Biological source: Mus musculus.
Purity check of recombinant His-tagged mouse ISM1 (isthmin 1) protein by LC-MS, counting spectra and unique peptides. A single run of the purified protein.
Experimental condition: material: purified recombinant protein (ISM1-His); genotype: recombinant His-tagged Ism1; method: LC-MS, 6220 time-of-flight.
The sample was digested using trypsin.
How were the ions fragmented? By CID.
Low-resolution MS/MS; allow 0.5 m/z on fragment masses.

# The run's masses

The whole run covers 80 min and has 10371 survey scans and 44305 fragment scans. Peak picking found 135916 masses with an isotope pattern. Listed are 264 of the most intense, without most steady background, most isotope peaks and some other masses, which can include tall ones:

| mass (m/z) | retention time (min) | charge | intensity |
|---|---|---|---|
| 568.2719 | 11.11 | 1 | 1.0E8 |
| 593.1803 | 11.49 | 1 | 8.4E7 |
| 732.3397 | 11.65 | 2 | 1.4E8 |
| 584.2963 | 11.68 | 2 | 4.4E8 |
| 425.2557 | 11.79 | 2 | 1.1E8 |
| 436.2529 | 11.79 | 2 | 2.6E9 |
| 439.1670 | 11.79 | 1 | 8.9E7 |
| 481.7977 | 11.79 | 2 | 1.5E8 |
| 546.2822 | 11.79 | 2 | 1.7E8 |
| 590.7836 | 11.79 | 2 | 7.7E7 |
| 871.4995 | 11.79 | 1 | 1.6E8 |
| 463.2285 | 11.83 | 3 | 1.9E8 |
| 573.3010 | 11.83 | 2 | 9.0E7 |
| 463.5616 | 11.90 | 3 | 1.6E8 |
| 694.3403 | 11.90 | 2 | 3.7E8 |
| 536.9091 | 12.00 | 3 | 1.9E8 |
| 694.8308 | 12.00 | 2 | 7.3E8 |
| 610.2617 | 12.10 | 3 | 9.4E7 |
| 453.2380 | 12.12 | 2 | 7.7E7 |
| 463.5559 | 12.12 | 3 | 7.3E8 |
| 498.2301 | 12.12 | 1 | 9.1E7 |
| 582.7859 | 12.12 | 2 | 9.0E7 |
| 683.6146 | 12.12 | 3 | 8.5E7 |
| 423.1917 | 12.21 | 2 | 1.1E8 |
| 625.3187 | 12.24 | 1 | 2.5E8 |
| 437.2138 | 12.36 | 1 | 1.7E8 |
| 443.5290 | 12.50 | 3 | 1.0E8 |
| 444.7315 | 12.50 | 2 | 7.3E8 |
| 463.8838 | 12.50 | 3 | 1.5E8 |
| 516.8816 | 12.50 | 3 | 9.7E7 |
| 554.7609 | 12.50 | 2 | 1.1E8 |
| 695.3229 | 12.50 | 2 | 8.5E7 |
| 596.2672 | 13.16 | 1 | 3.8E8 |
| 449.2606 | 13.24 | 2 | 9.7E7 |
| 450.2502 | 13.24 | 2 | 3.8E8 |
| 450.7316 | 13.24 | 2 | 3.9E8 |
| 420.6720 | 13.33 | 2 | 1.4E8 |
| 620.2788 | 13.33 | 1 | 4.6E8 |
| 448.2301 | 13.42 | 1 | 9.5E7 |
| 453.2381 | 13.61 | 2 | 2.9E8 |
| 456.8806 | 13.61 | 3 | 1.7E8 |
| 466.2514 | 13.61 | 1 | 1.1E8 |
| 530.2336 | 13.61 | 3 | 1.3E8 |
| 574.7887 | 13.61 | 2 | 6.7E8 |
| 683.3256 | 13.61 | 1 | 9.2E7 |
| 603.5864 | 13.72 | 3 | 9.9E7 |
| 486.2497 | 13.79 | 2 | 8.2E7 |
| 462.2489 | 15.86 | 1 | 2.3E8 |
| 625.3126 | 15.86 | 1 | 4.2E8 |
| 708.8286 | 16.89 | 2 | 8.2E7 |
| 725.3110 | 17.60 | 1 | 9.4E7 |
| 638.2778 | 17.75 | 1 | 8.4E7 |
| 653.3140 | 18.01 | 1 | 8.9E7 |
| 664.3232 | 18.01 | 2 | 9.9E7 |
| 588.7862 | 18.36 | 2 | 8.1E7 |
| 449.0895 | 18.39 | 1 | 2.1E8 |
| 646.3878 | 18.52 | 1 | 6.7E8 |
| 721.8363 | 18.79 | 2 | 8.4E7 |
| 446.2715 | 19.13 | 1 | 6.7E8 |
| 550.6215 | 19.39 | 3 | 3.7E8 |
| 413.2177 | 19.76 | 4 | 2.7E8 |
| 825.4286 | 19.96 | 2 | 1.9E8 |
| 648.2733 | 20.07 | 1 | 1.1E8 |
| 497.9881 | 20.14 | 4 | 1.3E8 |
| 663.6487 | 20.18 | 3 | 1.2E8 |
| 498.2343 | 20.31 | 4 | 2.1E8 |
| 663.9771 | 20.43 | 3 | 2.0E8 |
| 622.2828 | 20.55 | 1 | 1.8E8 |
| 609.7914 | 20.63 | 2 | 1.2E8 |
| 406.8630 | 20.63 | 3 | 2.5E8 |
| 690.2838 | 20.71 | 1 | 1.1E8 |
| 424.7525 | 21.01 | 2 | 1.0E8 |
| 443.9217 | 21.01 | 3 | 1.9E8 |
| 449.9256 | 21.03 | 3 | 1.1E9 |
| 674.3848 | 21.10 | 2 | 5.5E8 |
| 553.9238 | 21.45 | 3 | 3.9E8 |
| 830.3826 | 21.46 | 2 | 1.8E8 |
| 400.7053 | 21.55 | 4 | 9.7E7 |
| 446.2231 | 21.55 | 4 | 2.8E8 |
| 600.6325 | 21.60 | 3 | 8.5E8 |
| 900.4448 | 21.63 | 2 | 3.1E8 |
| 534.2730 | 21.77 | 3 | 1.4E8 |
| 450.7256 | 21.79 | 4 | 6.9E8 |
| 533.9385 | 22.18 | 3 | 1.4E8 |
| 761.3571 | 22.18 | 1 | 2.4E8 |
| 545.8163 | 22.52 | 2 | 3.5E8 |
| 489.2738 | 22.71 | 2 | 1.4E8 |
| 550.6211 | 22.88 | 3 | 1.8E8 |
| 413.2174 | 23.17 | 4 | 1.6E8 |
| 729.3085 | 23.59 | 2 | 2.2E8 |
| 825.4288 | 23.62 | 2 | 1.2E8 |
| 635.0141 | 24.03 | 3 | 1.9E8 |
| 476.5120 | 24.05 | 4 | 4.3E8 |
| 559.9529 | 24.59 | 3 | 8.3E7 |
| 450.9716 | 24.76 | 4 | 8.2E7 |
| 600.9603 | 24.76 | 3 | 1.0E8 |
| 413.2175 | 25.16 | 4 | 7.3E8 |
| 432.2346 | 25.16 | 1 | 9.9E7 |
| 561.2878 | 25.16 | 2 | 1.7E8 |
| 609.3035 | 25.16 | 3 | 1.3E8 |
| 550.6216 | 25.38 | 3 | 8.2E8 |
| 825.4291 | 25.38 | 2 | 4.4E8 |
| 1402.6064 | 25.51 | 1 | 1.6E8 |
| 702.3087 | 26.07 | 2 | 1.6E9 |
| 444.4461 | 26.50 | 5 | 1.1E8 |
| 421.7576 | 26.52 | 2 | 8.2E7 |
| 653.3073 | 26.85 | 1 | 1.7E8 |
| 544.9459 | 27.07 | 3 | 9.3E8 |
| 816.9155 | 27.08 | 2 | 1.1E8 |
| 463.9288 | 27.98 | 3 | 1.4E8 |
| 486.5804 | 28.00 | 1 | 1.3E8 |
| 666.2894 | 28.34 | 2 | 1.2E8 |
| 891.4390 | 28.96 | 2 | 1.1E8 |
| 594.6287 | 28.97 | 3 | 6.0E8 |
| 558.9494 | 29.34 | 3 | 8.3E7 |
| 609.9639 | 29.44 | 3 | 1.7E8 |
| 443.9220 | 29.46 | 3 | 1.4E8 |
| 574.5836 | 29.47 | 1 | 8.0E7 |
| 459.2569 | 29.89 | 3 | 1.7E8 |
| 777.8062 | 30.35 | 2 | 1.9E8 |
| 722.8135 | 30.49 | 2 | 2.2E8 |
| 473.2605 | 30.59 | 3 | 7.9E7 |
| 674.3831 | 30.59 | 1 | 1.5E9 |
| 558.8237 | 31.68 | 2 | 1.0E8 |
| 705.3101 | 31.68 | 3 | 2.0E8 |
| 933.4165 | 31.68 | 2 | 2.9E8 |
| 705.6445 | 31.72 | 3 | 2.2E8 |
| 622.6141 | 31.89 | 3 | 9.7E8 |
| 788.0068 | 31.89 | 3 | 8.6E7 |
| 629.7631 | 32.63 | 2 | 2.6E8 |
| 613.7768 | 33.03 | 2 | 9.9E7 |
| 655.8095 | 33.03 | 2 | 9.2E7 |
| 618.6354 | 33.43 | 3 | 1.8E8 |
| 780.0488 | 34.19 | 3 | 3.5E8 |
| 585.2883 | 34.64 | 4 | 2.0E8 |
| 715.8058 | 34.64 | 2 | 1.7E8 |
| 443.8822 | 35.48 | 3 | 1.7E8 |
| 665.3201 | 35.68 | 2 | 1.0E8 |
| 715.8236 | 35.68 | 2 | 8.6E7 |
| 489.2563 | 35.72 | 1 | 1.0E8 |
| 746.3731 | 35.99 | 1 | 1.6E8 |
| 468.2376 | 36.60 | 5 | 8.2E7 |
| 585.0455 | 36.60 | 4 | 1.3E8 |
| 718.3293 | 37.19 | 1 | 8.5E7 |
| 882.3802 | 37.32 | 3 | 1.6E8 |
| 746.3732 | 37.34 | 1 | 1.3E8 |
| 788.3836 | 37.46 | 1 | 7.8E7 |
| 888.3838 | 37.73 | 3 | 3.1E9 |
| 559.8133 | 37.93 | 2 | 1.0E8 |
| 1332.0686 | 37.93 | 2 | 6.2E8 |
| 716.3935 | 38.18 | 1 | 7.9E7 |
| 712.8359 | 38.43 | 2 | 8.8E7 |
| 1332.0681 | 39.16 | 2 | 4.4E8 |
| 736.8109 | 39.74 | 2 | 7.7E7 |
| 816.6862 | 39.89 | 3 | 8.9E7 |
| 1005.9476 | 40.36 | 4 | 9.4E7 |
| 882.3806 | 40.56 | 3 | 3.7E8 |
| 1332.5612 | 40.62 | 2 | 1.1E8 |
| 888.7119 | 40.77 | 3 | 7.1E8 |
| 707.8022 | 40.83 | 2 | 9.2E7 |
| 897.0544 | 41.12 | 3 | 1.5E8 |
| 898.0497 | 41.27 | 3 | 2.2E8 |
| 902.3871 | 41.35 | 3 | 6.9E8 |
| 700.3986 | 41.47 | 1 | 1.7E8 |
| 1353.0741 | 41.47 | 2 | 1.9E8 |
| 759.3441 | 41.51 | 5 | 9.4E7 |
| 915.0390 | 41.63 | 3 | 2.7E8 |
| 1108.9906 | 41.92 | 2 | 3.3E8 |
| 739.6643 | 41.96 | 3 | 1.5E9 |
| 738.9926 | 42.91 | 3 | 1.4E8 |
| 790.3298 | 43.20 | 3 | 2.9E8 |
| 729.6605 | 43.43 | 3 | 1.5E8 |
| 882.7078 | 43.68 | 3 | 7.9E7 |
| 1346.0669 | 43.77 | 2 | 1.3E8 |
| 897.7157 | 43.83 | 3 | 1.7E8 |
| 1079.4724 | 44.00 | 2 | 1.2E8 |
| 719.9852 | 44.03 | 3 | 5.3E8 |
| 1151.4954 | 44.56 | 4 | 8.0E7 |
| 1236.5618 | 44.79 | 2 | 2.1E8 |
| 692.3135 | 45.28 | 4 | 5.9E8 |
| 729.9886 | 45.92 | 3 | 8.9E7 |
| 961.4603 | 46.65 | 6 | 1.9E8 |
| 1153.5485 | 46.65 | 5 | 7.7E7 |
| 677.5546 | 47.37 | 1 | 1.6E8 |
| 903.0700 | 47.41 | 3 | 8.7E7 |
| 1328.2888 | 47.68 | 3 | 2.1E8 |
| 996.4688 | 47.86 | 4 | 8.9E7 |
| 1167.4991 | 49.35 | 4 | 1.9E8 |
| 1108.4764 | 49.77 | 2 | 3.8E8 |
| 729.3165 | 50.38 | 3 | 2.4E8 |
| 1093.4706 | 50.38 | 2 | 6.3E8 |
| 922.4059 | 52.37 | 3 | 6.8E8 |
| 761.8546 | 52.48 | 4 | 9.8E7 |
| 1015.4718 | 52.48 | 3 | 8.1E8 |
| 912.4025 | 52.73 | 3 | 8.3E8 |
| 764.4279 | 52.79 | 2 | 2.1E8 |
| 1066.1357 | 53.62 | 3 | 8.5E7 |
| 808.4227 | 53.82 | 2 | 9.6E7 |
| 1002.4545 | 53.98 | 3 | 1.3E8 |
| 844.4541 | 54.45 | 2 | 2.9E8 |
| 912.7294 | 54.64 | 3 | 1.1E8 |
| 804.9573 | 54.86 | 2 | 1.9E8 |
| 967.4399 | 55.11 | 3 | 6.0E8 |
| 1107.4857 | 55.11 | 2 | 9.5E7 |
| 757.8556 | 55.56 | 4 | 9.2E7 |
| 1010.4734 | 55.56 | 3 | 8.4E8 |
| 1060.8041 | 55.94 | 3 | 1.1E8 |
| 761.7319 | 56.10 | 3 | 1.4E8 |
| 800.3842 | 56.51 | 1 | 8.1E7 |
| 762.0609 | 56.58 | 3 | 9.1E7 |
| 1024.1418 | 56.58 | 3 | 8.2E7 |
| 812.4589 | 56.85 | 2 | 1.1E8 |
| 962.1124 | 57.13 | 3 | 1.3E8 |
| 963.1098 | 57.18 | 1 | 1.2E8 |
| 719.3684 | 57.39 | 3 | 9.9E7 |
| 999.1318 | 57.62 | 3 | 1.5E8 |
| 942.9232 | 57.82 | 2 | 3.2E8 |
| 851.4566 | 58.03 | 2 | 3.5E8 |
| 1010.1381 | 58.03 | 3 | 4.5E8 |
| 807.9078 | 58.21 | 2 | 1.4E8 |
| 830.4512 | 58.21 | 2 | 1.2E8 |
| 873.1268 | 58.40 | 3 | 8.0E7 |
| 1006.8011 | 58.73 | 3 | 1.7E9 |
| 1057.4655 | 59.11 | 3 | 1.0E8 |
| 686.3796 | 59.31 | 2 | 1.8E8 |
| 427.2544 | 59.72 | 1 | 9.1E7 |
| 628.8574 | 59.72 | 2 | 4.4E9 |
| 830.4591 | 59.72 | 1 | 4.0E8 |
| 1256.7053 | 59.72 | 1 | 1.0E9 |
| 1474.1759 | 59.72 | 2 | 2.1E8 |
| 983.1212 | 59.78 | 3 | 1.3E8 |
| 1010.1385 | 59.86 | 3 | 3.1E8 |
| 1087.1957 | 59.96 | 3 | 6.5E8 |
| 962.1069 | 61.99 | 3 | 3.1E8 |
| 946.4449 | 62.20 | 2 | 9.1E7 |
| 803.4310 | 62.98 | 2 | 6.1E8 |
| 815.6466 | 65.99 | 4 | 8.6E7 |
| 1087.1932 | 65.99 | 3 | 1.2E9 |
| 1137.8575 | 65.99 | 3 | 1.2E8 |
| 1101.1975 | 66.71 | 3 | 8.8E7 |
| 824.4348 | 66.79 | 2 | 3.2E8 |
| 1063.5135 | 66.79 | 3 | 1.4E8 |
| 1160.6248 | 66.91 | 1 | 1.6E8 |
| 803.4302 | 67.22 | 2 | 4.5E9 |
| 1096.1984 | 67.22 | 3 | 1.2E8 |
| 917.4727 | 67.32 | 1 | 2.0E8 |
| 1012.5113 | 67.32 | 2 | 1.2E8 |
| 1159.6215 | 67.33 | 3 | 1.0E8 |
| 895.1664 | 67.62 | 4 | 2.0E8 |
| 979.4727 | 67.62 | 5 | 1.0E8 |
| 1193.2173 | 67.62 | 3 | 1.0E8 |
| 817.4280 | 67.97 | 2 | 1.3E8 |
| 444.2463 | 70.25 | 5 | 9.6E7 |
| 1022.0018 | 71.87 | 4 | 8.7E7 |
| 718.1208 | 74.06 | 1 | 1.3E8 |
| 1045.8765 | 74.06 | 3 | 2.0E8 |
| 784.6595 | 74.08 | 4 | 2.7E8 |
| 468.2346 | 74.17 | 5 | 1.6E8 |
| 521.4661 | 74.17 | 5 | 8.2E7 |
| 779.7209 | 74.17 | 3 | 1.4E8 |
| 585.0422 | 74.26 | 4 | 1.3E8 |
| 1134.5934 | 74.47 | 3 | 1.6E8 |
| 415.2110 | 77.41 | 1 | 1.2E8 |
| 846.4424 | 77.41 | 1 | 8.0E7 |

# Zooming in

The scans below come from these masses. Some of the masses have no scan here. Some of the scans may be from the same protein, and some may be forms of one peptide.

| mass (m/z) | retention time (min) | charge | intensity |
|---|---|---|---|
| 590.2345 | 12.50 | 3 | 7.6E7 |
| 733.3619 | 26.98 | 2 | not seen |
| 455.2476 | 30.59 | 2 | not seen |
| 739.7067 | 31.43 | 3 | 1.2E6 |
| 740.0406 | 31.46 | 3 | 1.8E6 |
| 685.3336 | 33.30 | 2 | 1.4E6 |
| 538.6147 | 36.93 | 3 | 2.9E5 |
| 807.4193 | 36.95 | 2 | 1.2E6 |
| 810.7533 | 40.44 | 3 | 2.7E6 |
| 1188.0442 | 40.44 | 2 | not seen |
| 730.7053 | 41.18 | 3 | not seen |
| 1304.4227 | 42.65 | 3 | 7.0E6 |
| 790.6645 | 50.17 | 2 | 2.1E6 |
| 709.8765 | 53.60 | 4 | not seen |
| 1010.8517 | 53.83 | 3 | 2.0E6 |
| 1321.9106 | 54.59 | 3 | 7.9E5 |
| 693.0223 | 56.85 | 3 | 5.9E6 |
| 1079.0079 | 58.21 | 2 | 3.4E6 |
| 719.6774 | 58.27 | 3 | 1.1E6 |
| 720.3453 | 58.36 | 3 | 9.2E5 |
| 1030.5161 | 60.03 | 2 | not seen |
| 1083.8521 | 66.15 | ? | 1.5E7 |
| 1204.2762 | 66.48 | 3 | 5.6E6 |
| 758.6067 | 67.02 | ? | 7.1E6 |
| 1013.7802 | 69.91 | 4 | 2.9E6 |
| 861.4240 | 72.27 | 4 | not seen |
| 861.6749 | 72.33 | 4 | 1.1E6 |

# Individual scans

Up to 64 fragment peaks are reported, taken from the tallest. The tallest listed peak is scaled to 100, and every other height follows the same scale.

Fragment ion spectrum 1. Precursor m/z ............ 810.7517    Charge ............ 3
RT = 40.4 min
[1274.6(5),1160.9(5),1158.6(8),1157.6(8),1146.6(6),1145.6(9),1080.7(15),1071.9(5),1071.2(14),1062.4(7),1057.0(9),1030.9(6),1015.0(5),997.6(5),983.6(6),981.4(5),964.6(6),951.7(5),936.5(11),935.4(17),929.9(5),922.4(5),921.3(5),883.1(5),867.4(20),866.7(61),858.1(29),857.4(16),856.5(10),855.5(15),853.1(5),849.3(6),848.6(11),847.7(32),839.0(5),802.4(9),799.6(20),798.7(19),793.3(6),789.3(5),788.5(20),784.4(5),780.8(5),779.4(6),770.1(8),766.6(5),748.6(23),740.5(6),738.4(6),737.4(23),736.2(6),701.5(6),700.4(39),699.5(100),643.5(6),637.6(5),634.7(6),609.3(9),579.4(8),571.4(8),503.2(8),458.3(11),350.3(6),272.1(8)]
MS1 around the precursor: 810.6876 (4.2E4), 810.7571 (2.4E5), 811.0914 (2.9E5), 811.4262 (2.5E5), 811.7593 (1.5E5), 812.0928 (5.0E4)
Peak assignments: 503.2 y5, 699.5 y7 +PV, 350.3 y7^2, 798.7 y8 +V, 855.5 y9 +G, 983.6 y10 +Q, 1157.6 y11 +C[+71.0371], 579.4 y11^2, 643.5 y12^2 +Q, 748.6 y14^2 +PI, 847.7 y16^2 +PT, 609.3 b5, 737.4 b6 +Q, 935.4 b8 +PT, 1145.6 b10 +PI, 637.6 b11^2 +Q, 788.5 b13^2 +C[+71.0371]Q, 866.7 b15^2 +GV, 964.6 b17^2 +PV, 1057.0 b19^2 +AL, 779.4 b13-H2O^2, 857.4 b15-H2O^2, 700.4 y7+i, 738.4 b6+i, 856.5 y9+i, 936.5 b8+i, 1146.6 b10+i
Proposed sequence: KSEYTQPTPIQC[+71.0371]QGVPVALSGR
Certainty: fairly confident, 90%
Other candidates: -
Protein: ATP-dependent RNA helicase DDX42 (Ddx42, Q810A7)

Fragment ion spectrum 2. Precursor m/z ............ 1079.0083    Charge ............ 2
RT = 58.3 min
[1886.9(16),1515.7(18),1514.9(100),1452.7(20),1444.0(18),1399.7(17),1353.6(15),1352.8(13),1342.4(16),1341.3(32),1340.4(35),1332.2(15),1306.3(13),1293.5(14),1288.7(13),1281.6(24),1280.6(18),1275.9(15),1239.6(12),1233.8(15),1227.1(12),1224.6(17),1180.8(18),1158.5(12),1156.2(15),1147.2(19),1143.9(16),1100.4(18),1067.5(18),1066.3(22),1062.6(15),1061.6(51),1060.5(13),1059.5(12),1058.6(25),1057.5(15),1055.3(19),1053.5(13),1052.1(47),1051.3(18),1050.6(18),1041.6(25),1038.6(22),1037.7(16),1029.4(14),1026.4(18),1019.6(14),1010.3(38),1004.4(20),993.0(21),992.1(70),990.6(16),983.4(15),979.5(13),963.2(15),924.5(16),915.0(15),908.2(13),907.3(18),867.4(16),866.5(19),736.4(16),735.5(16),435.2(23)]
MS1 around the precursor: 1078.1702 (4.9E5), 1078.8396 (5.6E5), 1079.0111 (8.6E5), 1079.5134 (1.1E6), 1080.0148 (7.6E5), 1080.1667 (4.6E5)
Peak assignments: 435.2 y3 +YPR, 735.5 y6 +NSV, 866.5 y7 +M, 979.5 y8 +L, 1280.6 y11 +TSL, 992.1 y18^2
Proposed sequence: SSPVC[+71.0371]GSGMTSLLMNSVYPR
Certainty: fairly confident, 90%
Other candidates: -
Protein: Peroxidasin homolog (Pxdn, Q3UQ28)

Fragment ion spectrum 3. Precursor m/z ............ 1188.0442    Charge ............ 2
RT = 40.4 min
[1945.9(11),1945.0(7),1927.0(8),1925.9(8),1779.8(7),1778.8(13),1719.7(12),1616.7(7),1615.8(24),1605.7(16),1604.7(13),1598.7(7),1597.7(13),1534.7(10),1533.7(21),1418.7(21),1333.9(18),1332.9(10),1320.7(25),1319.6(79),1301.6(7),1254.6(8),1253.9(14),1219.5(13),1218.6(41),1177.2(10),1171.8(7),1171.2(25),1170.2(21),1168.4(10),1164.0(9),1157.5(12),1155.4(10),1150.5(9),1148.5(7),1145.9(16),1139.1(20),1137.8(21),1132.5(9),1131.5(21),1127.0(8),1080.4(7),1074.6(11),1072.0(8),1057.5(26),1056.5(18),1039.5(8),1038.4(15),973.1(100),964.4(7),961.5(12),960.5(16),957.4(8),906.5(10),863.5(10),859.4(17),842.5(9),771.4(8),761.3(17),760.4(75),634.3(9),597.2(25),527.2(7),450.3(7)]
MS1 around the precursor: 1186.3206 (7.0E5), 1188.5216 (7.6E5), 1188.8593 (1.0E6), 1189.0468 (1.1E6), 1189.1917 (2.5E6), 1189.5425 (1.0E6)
Peak assignments: 450.3 y3 +TC[+71.0371]R, 597.2 y4 +F, 760.4 y5 +Y, 859.4 y6 +V, 960.5 y7 +T, 1074.6 y8 +N, 1131.5 y9 +G, 1218.6 y10 +S, 1319.6 y11 +T, 1418.7 y12 +V, 1533.7 y13 +D, 1604.7 y14 +A, 1719.7 y15 +D, 1945.0 y17 +PQ, 973.1 y17^2, 771.4 b7, 842.5 b8 +A, 957.4 b9 +D, 1056.5 b10 +V, 1157.5 b11 +T, 1615.8 b16, 1778.8 b17 +Y, 1925.9 b18 +F, 1057.5 y8-NH3, 1072.0 y19-H2O^2, 1038.4 b10-H2O, 1597.7 b16-H2O, 761.3 y5+i, 961.5 y7+i, 1132.5 y9+i, 1219.5 y10+i, 1320.7 y11+i, 1534.7 y13+i, 1616.7 b16+i, 1779.8 b17+i, 1927.0 b18+i, 1945.9 y17+i
Proposed sequence: ITSEPQDADVTSGNTVYFTC[+71.0371]R
Certainty: fairly confident, 90%
Other candidates: -
Protein: Peroxidasin homolog (Pxdn, Q3UQ28)

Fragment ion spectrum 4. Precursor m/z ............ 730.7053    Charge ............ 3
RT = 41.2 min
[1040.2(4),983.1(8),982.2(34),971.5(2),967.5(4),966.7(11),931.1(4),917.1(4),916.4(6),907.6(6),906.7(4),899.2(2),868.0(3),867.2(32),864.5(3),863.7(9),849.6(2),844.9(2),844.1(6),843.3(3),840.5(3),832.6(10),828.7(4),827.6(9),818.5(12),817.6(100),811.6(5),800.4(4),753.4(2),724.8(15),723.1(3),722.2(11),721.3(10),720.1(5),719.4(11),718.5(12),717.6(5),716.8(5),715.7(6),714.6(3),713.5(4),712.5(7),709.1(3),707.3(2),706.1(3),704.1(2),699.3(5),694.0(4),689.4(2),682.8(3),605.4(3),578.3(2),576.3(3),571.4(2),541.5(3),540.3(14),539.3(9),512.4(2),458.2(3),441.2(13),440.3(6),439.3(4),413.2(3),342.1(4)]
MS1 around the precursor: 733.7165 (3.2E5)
Peak assignments: 817.6 y14^2, 867.2 y15^2 +V, 982.2 y17^2 +MV, 458.2 b4, 753.4 b7 +VPV, 907.6 b9 +GP, 440.3 b4-H2O, 441.2 b4-NH3, 539.3 b5-H2O, 540.3 b5-NH3, 724.8 prec-H2O^3, 541.5 b5-NH3+i
Proposed sequence: QVMVVPVGPTC[+71.0371]DEYAQKVR
Certainty: fairly confident, 90%
Other candidates: -
Protein: Threonine--tRNA ligase 1, cytoplasmic (Tars1, Q9D0R2)

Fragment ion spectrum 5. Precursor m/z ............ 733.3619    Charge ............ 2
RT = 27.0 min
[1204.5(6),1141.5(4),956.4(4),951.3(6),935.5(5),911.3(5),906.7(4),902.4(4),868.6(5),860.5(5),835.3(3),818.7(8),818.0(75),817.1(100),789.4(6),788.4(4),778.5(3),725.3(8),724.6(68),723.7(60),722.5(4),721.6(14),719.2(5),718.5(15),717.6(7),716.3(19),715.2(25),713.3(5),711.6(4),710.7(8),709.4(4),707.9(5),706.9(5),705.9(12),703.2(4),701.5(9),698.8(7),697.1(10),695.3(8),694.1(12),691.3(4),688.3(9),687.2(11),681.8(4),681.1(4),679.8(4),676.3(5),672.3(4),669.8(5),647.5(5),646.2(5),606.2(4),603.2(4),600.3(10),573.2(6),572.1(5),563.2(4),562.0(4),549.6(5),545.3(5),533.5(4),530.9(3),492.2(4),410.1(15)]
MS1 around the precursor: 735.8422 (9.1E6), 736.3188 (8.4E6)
Peak assignments: none made
Proposed sequence: unknown

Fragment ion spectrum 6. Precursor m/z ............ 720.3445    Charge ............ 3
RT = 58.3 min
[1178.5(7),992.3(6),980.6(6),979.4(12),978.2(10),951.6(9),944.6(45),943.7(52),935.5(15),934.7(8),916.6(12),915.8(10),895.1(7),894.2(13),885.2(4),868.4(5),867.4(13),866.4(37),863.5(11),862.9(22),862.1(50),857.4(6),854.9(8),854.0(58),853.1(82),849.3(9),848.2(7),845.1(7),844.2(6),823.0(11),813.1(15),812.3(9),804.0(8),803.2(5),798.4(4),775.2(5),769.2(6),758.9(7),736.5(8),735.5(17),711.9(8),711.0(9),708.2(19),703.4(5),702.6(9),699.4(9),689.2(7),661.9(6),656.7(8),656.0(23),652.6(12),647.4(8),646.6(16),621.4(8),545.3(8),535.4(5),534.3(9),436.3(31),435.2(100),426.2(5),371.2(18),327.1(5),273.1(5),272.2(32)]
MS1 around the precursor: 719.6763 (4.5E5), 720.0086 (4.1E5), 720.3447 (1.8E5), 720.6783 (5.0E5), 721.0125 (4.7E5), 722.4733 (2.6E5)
Peak assignments: 272.2 y2 +PR, 435.2 y3 +Y, 534.3 y4 +V, 621.4 y5 +S, 735.5 y6 +N, 866.4 y7 +M, 894.2 y16^2, 371.2 b4, 545.3 b5 +C[+71.0371], 689.2 b7 +GS, 1178.5 b12, 646.6 b13^2 +L, 812.3 b16^2 +MNS, 862.1 b17^2 +V, 853.1 b17-H2O^2, 849.3 y7-NH3 or a9, 943.7 y17^2 or b18^2, 436.3 y3+i, 736.5 y6+i, 867.4 y7+i
Proposed sequence: SSPVC[+71.0371]GSGMTSLLMNSVYPR as its M+2 isotope
Certainty: fairly confident, 90%
Other candidates: -
Protein: Peroxidasin homolog (Pxdn, Q3UQ28)

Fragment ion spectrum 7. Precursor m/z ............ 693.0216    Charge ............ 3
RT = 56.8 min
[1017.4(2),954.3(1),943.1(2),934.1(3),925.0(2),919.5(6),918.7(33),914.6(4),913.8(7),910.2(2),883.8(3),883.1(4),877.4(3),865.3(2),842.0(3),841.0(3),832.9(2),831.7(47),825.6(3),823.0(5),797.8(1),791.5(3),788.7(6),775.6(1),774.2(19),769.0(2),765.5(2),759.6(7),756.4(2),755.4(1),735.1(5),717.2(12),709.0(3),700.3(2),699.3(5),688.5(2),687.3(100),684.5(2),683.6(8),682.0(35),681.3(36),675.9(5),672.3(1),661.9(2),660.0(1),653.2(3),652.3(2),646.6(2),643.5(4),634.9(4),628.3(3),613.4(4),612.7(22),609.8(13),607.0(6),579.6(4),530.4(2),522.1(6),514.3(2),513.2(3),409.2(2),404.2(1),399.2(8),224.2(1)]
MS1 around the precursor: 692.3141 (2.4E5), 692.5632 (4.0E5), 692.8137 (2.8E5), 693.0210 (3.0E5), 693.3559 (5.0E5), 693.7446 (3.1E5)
Peak assignments: 643.5 y5, 522.1 y9^2, 579.6 y10^2 +D, 681.3 y12^2 +GF, 717.2 y13^2 +A, 918.7 y16^2 +C[+71.0371]DN, 612.7 y16^3, 699.3 b6-NH3, 1017.4 b9-H2O, 399.2 y3-NH3 or b3-NH3, 774.2 y14^2 or b14^2, 831.7 y15^2 or b15^2, 687.3 prec-H2O^3, 700.3 b6-NH3+i
Proposed sequence: QLC[+71.0371]DNAGFDATNILNKLR
Certainty: fairly confident, 90%
Other candidates: -
Protein: T-complex protein 1 subunit eta (Cct7, P80313)

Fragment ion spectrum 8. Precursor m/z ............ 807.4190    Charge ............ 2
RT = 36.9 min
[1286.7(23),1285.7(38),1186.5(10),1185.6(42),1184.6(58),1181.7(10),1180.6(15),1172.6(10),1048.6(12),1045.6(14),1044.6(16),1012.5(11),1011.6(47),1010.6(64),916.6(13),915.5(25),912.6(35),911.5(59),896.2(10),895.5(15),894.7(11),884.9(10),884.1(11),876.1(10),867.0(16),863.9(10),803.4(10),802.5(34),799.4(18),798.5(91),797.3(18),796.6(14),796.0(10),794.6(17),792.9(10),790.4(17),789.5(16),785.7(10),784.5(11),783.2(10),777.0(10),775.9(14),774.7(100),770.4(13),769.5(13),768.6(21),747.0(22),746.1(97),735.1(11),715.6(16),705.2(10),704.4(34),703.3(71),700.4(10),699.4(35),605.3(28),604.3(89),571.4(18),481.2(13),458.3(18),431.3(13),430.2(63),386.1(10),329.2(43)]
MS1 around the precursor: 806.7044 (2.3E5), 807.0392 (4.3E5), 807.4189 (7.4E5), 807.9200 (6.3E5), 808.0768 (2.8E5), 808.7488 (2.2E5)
Peak assignments: 329.2 y3 +PGR, 430.2 y4 +T, 604.3 y5 +C[+71.0371], 703.3 y6 +V, 802.5 y7 +V, 915.5 y8 +I, 458.3 y8^2, 1044.6 y9 +E, 1172.6 y11 +GA, 715.6 y13^2 +QE, 699.4 b7, 911.5 b9 +IV, 1010.6 b10 +V, 1184.6 b11 +C[+71.0371], 1285.7 b12 +T, 481.2 b5-H2O, 798.5 prec-H2O^2, 431.3 y4+i, 605.3 y5+i, 700.4 b7+i, 704.4 y6+i, 803.4 y7+i, 912.6 b9+i, 916.6 y8+i, 1011.6 b10+i, 1185.6 b11+i, 1286.7 b12+i
Proposed sequence: ALQEGAEIVVC[+71.0371]TPGR
Certainty: fairly confident, 90%
Other candidates: -
Protein: ATP-dependent RNA helicase DDX42 (Ddx42, Q810A7)

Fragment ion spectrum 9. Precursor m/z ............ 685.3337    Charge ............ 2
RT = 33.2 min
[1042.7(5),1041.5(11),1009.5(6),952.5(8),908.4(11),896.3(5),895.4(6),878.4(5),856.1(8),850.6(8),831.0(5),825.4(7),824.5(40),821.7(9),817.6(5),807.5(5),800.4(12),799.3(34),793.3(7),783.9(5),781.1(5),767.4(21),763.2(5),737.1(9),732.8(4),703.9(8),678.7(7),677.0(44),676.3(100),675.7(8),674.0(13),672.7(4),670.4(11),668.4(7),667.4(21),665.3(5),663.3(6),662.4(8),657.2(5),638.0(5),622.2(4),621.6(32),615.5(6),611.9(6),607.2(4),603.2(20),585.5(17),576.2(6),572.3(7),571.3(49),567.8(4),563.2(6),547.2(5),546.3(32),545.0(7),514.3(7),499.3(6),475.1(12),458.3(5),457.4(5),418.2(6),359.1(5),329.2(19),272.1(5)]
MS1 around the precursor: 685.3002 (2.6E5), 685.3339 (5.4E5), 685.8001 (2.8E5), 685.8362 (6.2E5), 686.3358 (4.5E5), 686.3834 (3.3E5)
Peak assignments: 272.1 y2 +PR, 329.2 y3 +G, 514.3 y5 +GQ, 571.3 y6 +G, 670.4 y7 +V, 767.4 y8 +P, 824.5 y9 +G, 952.5 y11 +GA, 1009.5 y12 +G, 418.2 b4, 475.1 b5 +G, 546.3 b6 +A, 603.2 b7 +G, 799.3 b9 +PV, 1041.5 b12 +GGQ, 676.3 prec-H2O^2, 547.2 b6+i, 572.3 y6+i, 800.4 b9+i, 825.4 y9+i, 1042.7 b12+i
Proposed sequence: (fo)-FGQGGAGPVGGQGPR
Certainty: leaning, 80%
Other candidates: -
Protein: Splicing factor, proline- and glutamine-rich (Sfpq, Q8VIJ6), if the peptide is right

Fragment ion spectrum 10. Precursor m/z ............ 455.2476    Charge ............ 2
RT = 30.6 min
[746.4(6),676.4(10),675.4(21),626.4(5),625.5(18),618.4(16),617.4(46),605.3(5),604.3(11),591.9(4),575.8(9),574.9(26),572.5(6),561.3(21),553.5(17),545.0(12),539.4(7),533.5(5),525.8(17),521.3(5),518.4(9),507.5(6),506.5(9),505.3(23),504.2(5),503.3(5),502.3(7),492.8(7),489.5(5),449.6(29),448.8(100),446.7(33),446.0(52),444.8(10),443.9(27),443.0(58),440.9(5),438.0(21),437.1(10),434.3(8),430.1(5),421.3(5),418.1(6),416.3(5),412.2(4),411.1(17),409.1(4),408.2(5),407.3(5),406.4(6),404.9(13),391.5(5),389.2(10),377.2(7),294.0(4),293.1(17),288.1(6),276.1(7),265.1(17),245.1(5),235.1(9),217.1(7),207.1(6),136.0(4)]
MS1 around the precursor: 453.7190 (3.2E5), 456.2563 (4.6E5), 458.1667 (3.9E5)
Peak assignments: 434.3 y3 +LC[+71.0371]K, 505.3 y4 +A, 604.3 y5 +V, 675.4 y6 +A, 235.1 b2 +FS, 416.3 y3-H2O, 217.1 b2-H2O, 288.1 b3-H2O, 207.1 a2, 377.2 a4, 446.0 prec-H2O^2, 506.5 y4+i, 605.3 y5+i, 676.4 y6+i
Proposed sequence: FSAVALC[+71.0371]K
Certainty: tentative, 60%
Other candidates: -
Protein: Ubiquitin carboxyl-terminal hydrolase isozyme L1 (Uchl1, Q9R0P9), if the peptide is right

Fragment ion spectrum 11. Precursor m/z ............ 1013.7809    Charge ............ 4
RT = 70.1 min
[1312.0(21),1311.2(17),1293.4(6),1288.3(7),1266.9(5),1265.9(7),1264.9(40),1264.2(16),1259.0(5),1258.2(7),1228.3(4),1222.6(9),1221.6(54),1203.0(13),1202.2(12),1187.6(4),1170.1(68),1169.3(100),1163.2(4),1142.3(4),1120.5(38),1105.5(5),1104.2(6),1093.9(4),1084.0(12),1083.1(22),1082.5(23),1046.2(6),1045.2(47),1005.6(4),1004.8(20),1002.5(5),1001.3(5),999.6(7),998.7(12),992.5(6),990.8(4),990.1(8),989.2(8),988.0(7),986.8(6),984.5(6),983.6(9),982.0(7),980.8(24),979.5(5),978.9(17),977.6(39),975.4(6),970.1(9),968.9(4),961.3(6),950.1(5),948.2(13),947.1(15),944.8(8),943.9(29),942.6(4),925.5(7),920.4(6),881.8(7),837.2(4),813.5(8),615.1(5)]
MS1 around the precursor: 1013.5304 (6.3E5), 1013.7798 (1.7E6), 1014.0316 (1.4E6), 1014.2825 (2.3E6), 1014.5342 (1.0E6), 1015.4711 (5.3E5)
Peak assignments: none made
Proposed sequence: unknown

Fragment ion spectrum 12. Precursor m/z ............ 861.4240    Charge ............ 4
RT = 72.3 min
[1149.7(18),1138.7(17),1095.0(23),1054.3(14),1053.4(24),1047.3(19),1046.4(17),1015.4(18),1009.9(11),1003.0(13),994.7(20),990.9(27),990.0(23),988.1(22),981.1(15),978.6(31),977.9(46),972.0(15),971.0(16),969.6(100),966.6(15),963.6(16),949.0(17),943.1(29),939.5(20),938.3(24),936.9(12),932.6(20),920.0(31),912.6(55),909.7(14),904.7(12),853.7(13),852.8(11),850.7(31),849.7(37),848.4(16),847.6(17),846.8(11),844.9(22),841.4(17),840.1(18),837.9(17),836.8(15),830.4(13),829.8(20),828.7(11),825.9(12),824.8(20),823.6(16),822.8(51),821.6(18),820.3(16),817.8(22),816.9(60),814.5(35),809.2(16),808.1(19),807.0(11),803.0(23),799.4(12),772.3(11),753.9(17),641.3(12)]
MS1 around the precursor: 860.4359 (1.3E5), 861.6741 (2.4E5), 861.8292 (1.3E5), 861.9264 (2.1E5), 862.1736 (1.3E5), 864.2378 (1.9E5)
Peak assignments: 1053.4 y9, 932.6 y17^2, 990.0 y18^2 +D, 1138.7 y21^2 +LAI, 920.0 y26^3, 977.9 y27^3 +C[+71.0371], 1054.3 y9+i
Proposed sequence: AAAANLC[+71.0371]PGDVILAIDGFGTESMTHADAQDRIK
Certainty: fairly confident, 90%
Other candidates: -
Protein: PDZ and LIM domain protein 3 (Pdlim3, O70209)

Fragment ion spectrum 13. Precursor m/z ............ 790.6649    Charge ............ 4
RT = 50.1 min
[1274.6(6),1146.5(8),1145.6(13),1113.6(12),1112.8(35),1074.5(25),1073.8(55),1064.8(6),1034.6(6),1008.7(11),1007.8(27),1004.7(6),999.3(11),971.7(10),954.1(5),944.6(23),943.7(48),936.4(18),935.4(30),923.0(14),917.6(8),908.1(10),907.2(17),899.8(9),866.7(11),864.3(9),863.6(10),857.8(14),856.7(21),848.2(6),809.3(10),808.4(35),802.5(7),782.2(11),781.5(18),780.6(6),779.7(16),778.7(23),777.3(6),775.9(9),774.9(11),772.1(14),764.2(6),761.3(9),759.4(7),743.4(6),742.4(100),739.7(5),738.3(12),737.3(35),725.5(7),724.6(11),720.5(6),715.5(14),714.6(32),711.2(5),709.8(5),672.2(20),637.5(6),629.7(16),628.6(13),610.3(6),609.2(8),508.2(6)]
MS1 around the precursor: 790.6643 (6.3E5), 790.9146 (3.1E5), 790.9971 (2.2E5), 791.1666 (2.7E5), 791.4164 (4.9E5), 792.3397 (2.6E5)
Peak assignments: 714.6 y14^2, 764.2 y15^2 +V, 856.7 y17^2 +QG, 943.7 y18^2 +C[+71.0371], 629.7 y18^3, 1007.8 y19^2 +Q, 672.2 y19^3, 1112.8 y21^2 +PI, 742.4 y21^3, 508.2 b4, 609.2 b5 +T, 737.3 b6 +Q, 935.4 b8 +PT, 1145.6 b10 +PI, 637.5 b11^2 +Q, 724.6 b12^2 +C[+71.0371], 866.7 b15^2 +QGV, 738.3 b6+i, 936.4 b8+i, 1146.5 b10+i
Proposed sequence: KSEYTQPTPIQC[+71.0371]QGVPVALSGRDMIGIAK as its M+1 isotope
Certainty: fairly confident, 85%
Other candidates: -
Protein: ATP-dependent RNA helicase DDX42 (Ddx42, Q810A7)

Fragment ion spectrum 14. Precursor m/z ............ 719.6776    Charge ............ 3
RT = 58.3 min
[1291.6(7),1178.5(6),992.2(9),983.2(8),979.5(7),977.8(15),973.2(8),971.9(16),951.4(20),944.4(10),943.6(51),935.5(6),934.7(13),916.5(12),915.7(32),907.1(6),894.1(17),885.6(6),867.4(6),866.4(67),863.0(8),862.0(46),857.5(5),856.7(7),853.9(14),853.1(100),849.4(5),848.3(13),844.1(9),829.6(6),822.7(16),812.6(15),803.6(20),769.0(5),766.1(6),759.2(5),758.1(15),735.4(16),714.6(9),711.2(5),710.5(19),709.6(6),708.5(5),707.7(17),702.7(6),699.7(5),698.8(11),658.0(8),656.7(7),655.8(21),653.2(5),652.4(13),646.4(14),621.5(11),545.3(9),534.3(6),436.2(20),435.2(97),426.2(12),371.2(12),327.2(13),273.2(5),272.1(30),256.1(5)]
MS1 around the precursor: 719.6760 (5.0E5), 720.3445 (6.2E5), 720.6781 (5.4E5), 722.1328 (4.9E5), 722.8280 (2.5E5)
Same neutral mass as scan 2, in a different charge state and at about the same time. Recurring here: that scan's y3, y6, y7 and y8.
Peak assignments: 435.2 y3 +YPR, 534.3 y4 +V, 621.5 y5 +S, 735.4 y6 +N, 866.4 y7 +M, 979.5 y8 +L, 894.1 y16^2, 371.2 b4, 545.3 b5 +C[+71.0371], 1178.5 b12, 1291.6 b13 +L, 646.4 b13^2, 769.0 b15^2 +MN, 812.6 b16^2 +S, 862.0 b17^2 +V, 803.6 b16-H2O^2, 853.1 b17-H2O^2, 272.1 y2 or b3, 934.7 y17-H2O^2 or b18-H2O^2, 943.6 y17^2 or b18^2, 992.2 y18^2 or b19^2, 436.2 y3+i, 867.4 y7+i
Proposed sequence: SSPVC[+71.0371]GSGMTSLLMNSVYPR
Certainty: fairly confident, 90%
Other candidates: -
Protein: Peroxidasin homolog (Pxdn, Q3UQ28)

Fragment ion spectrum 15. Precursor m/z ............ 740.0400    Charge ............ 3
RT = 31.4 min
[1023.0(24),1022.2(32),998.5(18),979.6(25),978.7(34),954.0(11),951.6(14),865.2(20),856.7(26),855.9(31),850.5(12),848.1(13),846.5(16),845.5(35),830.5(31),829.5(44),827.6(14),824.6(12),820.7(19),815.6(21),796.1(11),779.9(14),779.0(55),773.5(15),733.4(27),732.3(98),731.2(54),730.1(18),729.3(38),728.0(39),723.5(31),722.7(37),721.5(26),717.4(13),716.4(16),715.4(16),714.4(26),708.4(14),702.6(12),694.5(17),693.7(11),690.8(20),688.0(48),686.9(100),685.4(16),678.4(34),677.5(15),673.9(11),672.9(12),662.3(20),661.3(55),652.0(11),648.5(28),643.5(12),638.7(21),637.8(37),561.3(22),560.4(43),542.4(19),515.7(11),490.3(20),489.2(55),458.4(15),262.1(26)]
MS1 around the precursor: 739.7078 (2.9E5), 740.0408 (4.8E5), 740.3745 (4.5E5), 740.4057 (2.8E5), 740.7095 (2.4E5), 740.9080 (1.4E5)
Peak assignments: 262.1 y2 +SR, 489.2 y4 +NL, 560.4 y5 +A, 661.3 y6 +T, 732.3 y7 +A, 845.5 y8 +I, 515.7 b10^2, 637.8 b12^2 +ED, 686.9 b13^2 +V, 779.0 b15^2 +IA, 829.5 b16^2 +T, 865.2 b17^2 +A, 978.7 b19^2 +NL, 1022.2 b20^2 +S, 855.9 b17-H2O^2, 490.3 y4+i, 662.3 y6+i, 733.4 y7+i, 846.5 y8+i
Proposed sequence: AVAAGNSC[+71.0371]RQEDVIATANLSR as its M+1 isotope
Certainty: fairly confident, 90%
Other candidates: -
Protein: Talin-1 (Tln1, P26039) (or a close relative)

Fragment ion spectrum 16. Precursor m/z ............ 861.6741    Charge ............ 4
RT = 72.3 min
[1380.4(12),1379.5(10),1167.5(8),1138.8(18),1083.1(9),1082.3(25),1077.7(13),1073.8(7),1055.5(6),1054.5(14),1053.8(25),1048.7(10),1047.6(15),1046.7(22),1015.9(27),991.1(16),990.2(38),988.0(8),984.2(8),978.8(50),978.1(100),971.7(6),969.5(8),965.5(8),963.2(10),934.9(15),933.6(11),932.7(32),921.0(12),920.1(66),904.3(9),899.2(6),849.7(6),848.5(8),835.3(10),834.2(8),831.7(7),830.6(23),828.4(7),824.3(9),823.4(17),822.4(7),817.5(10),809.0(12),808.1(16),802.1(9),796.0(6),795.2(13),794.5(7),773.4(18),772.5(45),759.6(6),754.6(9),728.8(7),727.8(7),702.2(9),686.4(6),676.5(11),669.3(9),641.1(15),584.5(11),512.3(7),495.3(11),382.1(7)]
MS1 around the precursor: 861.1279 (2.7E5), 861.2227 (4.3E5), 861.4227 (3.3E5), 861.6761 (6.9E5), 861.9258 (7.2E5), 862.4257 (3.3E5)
Peak assignments: 802.1 y14^2, 904.3 y16^2 +FG, 932.7 y17^2 +G, 990.2 y18^2 +D, 1046.7 y19^2 +I, 1082.3 y20^2 +A, 1138.8 y21^2 +L, 759.6 y21^3, 1379.5 y26^2, 920.1 y26^3, 978.1 y27^3 +C[+71.0371], 1015.9 y28^3 +L, 512.3 b6, 686.4 b7 +C[+71.0371], 1054.5 b11, 1167.5 b12 +I, 584.5 b12^2, 676.5 b14^2 +LA, 971.7 b20^2, 828.4 y7-NH3, 382.1 b5-NH3, 495.3 b6-NH3, 669.3 b7-NH3, 822.4 b9-H2O, 823.4 b9-NH3, 830.6 y15^2 or y23^3, 1053.8 y29^3 or y9, 824.3 b9-NH3+i, 1055.5 b11+i
Proposed sequence: AAAANLC[+71.0371]PGDVILAIDGFGTESMTHADAQDRIK as its M+1 isotope
Certainty: fairly confident, 90%
Other candidates: -
Protein: PDZ and LIM domain protein 3 (Pdlim3, O70209)

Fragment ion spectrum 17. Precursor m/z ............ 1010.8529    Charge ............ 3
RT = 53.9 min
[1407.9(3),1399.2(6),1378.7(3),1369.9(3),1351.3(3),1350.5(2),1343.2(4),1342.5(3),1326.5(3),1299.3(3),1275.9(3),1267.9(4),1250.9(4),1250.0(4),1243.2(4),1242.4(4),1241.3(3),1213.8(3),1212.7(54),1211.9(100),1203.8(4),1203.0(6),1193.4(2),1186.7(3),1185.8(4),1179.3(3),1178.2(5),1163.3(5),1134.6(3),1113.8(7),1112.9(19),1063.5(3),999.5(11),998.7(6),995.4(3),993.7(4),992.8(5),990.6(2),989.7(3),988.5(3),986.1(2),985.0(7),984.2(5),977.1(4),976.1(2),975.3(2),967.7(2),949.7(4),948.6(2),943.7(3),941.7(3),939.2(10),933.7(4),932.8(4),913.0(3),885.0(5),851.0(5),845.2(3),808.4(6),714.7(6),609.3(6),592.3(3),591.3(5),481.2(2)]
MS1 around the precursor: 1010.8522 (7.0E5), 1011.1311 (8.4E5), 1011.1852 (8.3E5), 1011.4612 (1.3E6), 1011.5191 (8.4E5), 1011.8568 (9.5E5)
Peak assignments: 1112.9 y21^2, 1211.9 y23^2 +PT, 939.2 y26^3 +YTQ, 481.2 b4, 609.3 b5 +Q, 999.5 b9-H2O
Proposed sequence: SEYTQPTPIQC[+71.0371]QGVPVALSGRDMIGIAK
Certainty: fairly confident, 90%
Other candidates: -
Protein: ATP-dependent RNA helicase DDX42 (Ddx42, Q810A7)

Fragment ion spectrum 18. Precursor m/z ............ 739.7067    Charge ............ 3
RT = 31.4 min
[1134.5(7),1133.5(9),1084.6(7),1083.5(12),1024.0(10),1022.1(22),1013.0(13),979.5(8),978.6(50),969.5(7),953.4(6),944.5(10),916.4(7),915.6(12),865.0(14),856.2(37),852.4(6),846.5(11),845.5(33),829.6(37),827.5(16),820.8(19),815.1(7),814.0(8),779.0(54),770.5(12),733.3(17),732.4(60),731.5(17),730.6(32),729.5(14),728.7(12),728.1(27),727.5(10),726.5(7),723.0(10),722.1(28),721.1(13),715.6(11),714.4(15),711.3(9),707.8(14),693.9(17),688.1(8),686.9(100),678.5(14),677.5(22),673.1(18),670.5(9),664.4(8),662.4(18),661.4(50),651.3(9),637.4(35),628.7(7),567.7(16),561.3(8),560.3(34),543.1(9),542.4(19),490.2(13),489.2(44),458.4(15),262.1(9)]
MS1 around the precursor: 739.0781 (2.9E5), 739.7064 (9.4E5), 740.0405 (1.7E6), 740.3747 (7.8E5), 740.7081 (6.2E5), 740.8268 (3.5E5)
Peak assignments: 262.1 y2 +SR, 489.2 y4 +NL, 560.3 y5 +A, 661.4 y6 +T, 732.4 y7 +A, 845.5 y8 +I, 944.5 y9 +V, 953.4 y17^2, 1024.0 y19^2 +AA, 637.4 b12^2, 686.9 b13^2 +V, 779.0 b15^2 +IA, 829.6 b16^2 +T, 865.0 b17^2 +A, 978.6 b19^2 +NL, 1022.1 b20^2 +S, 714.4 y7-H2O, 827.5 y8-H2O, 728.1 y13-H2O^2, 915.6 y16-H2O^2, 969.5 b19-H2O^2, 1013.0 b20-H2O^2, 490.2 y4+i, 561.3 y5+i, 662.4 y6+i, 733.3 y7+i, 846.5 y8+i
Proposed sequence: AVAAGNSC[+71.0371]RQEDVIATANLSR
Certainty: fairly confident, 90%
Other candidates: -
Protein: Talin-1 (Tln1, P26039) (or a close relative)

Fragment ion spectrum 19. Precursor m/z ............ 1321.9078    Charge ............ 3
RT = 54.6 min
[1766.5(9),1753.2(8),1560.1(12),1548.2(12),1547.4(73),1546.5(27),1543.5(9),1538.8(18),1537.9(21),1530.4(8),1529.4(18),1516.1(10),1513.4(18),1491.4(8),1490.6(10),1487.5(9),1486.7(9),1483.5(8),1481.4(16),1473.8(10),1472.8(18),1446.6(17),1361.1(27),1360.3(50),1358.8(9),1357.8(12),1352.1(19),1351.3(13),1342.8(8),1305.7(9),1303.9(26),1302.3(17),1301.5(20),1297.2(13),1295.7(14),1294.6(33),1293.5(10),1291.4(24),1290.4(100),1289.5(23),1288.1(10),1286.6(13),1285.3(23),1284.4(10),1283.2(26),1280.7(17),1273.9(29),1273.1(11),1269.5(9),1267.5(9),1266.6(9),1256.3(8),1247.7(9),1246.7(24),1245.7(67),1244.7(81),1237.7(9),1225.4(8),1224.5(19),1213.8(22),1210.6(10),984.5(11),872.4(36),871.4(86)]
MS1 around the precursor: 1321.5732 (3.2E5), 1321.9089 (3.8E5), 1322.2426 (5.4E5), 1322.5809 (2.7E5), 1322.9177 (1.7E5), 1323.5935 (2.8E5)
Peak assignments: 871.4 y8, 984.5 y9 +I, 1244.7 y11 +PY, 1357.8 y12 +L, 1472.8 y13 +D, 1210.6 b10, 1486.7 b12 +FE, 1360.3 b23^2, 1294.6 b22-H2O^2 or y23-H2O^2, 1303.9 y23^2 or b22^2, 872.4 y8+i, 1245.7 y11+i, 1358.8 y12+i, 1473.8 y13+i, 1487.5 b12+i
Proposed sequence: RANFDEENAYFEDEEEDSSNVDLPYIPAENSPTR as its M+1 isotope
Certainty: doubtful, 25%
Other candidates: RANFDEENAYFEDEEEDSSN(deam)VDLPYIPAENSPTR - doubtful, 20%; RAN(deam)FDEENAYFEDEEEDSSNVDLPYIPAENSPTR - doubtful, 5%; RANFDEEN(deam)AYFEDEEEDSSNVDLPYIPAENSPTR - doubtful, 5%
The 1 Da shift has two readings: isotope or deamidation.
Protein: ATP-dependent RNA helicase DDX42 (Ddx42, Q810A7), if the peptide is right

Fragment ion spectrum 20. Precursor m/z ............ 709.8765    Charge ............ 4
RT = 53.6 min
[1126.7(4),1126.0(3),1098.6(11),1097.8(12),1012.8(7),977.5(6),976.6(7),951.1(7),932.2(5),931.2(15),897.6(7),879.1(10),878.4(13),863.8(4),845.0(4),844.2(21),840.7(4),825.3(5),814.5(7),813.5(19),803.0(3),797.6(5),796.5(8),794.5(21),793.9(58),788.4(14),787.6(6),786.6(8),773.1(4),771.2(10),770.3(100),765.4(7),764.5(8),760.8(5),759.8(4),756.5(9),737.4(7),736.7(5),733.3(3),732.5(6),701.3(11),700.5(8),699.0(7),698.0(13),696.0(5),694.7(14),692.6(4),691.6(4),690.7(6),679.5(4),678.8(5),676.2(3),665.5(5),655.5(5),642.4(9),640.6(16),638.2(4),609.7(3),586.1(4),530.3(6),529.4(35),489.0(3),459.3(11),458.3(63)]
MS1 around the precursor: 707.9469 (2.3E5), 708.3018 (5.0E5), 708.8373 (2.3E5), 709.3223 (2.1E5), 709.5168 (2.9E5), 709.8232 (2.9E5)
Peak assignments: 458.3 y4, 529.4 y5 +A, 642.4 y6 +L, 756.5 y7 +N, 813.5 y8 +G, 976.6 y9 +Y, 844.2 b15^2, 931.2 b16^2 +C[+71.0371], 694.7 b18^3 +YG, 770.3 b20^3 +NL, 793.9 b21^3 +A, 796.5 y8-NH3, 459.3 y4+i, 530.3 y5+i, 797.6 y8-NH3+i, 814.5 y8+i, 977.5 y9+i
Proposed sequence: SKDIEVLEGKPIYVDC[+71.0371]YGNLAPLTK
Certainty: fairly confident, 90%
Other candidates: -
Protein: Ankyrin-3 (Ank3, G5E8K5)

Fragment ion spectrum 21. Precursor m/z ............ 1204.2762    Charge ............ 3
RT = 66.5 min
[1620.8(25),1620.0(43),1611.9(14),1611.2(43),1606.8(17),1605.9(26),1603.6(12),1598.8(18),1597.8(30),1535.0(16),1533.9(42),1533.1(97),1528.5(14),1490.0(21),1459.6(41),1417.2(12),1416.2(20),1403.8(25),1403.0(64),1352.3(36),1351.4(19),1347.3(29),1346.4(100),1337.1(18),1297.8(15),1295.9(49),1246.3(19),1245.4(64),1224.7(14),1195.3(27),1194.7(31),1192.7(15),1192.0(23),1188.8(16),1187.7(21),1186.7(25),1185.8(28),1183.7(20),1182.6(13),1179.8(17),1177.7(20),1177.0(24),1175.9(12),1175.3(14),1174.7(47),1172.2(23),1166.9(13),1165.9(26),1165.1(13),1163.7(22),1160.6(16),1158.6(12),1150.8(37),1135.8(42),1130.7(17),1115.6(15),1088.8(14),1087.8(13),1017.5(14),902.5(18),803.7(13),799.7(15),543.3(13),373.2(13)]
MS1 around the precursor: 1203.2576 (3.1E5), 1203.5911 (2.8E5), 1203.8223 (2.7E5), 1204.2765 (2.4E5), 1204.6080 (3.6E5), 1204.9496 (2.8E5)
Peak assignments: 373.2 y3 +PEK, 543.3 y5 +GL, 902.5 y8 +DED, 1017.5 y9 +D, 1130.7 y10 +L, 1597.8 y14, 1194.7 y21^2, 1245.4 y22^2 +T, 1295.9 y23^2 +T, 1346.4 y24^2 +T, 1403.0 y25^2 +L, 1459.6 y26^2 +L, 1533.1 y27^2 +F, 1611.2 y29^2 +GV, 1177.0 b21^2, 1297.8 b23^2 +QL, 1620.0 b29^2, 1185.8 y21-H2O^2, 1598.8 y14+i
Proposed sequence: C[+71.0371]SEGVFLLTTTPRPVIVEPLEQLDDEDGLPEK
Certainty: fairly confident, 90%
Other candidates: -
Protein: Splicing factor, proline- and glutamine-rich (Sfpq, Q8VIJ6)

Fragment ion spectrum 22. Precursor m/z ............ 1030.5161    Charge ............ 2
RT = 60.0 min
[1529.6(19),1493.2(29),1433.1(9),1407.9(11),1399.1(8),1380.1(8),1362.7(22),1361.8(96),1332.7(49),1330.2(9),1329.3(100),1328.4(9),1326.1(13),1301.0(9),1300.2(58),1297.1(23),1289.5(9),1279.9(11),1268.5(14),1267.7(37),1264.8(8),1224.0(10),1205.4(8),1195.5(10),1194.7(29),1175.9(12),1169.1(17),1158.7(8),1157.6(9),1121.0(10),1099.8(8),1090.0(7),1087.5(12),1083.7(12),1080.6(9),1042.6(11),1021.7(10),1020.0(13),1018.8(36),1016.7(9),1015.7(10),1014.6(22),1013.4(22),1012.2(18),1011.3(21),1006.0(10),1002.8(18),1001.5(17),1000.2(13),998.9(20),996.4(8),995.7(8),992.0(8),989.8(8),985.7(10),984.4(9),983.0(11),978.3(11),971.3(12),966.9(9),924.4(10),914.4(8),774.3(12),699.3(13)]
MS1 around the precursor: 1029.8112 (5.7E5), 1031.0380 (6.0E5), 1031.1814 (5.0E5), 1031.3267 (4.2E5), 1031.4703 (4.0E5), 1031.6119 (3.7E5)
Peak assignments: 1042.6 y9, 1157.6 y10 +D, 1361.8 y12 +GF, 699.3 b6, 1001.5 b9-NH3, 1021.7 prec-H2O^2, 1158.7 y10+i, 1362.7 y12+i
Proposed sequence: [-17.0265]-QLC[+71.0371]DNAGFDATNILNKLR
Certainty: fairly confident, 90%
Other candidates: -
Protein: T-complex protein 1 subunit eta (Cct7, P80313)

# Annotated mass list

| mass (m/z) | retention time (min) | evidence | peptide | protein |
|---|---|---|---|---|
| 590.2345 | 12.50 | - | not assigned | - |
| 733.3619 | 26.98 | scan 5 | not assigned | - |
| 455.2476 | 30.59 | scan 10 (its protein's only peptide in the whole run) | FSAVALC[+71.0371]K (uncertain) | Uchl1, if the peptide is right (rests on one peptide) |
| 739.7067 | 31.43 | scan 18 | AVAAGNSC[+71.0371]RQEDVIATANLSR | Tln1 (or a close relative) |
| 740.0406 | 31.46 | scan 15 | AVAAGNSC[+71.0371]RQEDVIATANLSR as its M+1 isotope | Tln1 (or a close relative) |
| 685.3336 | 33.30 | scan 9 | (fo)-FGQGGAGPVGGQGPR (uncertain) | Sfpq, if the peptide is right |
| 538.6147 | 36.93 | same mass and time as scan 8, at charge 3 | ALQEGAEIVVC[+71.0371]TPGR | Ddx42 |
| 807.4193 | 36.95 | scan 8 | ALQEGAEIVVC[+71.0371]TPGR | Ddx42 |
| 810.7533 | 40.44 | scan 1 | KSEYTQPTPIQC[+71.0371]QGVPVALSGR | Ddx42 |
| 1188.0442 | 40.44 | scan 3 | ITSEPQDADVTSGNTVYFTC[+71.0371]R | Pxdn |
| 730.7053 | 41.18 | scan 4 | QVMVVPVGPTC[+71.0371]DEYAQKVR | Tars1 |
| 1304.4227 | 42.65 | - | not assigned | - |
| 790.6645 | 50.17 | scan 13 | KSEYTQPTPIQC[+71.0371]QGVPVALSGRDMIGIAK as its M+1 isotope | Ddx42 |
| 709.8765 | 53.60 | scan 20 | SKDIEVLEGKPIYVDC[+71.0371]YGNLAPLTK | Ank3 |
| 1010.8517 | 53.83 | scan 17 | SEYTQPTPIQC[+71.0371]QGVPVALSGRDMIGIAK | Ddx42 |
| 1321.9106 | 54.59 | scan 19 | RANFDEENAYFEDEEEDSSNVDLPYIPAENSPTR as its M+1 isotope (only a guess) | Ddx42, if the peptide is right |
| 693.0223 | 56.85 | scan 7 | QLC[+71.0371]DNAGFDATNILNKLR | Cct7 |
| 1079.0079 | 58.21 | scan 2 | SSPVC[+71.0371]GSGMTSLLMNSVYPR | Pxdn |
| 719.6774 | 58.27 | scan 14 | SSPVC[+71.0371]GSGMTSLLMNSVYPR | Pxdn |
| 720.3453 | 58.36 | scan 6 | SSPVC[+71.0371]GSGMTSLLMNSVYPR as its M+2 isotope | Pxdn |
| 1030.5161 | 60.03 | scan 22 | [-17.0265]-QLC[+71.0371]DNAGFDATNILNKLR | Cct7 |
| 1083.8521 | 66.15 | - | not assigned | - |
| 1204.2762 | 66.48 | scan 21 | C[+71.0371]SEGVFLLTTTPRPVIVEPLEQLDDEDGLPEK | Sfpq |
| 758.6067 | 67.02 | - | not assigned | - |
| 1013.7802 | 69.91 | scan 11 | not assigned | - |
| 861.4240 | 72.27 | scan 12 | AAAANLC[+71.0371]PGDVILAIDGFGTESMTHADAQDRIK | Pdlim3 |
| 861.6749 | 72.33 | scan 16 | AAAANLC[+71.0371]PGDVILAIDGFGTESMTHADAQDRIK as its M+1 isotope | Pdlim3 |

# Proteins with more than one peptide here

- Scans 1, 8, 13 and 17: 4 peptides of ATP-dependent RNA helicase DDX42 (Ddx42, Q810A7). These scans cover residues 270-298 and 372-386 of its 929 residues. Scan 19 may belong here too.
- Scans 2, 3, 6 and 14: 2 peptides of Peroxidasin homolog (Pxdn, Q3UQ28). These scans cover residues 245-265 and 878-897 of its 1475 residues.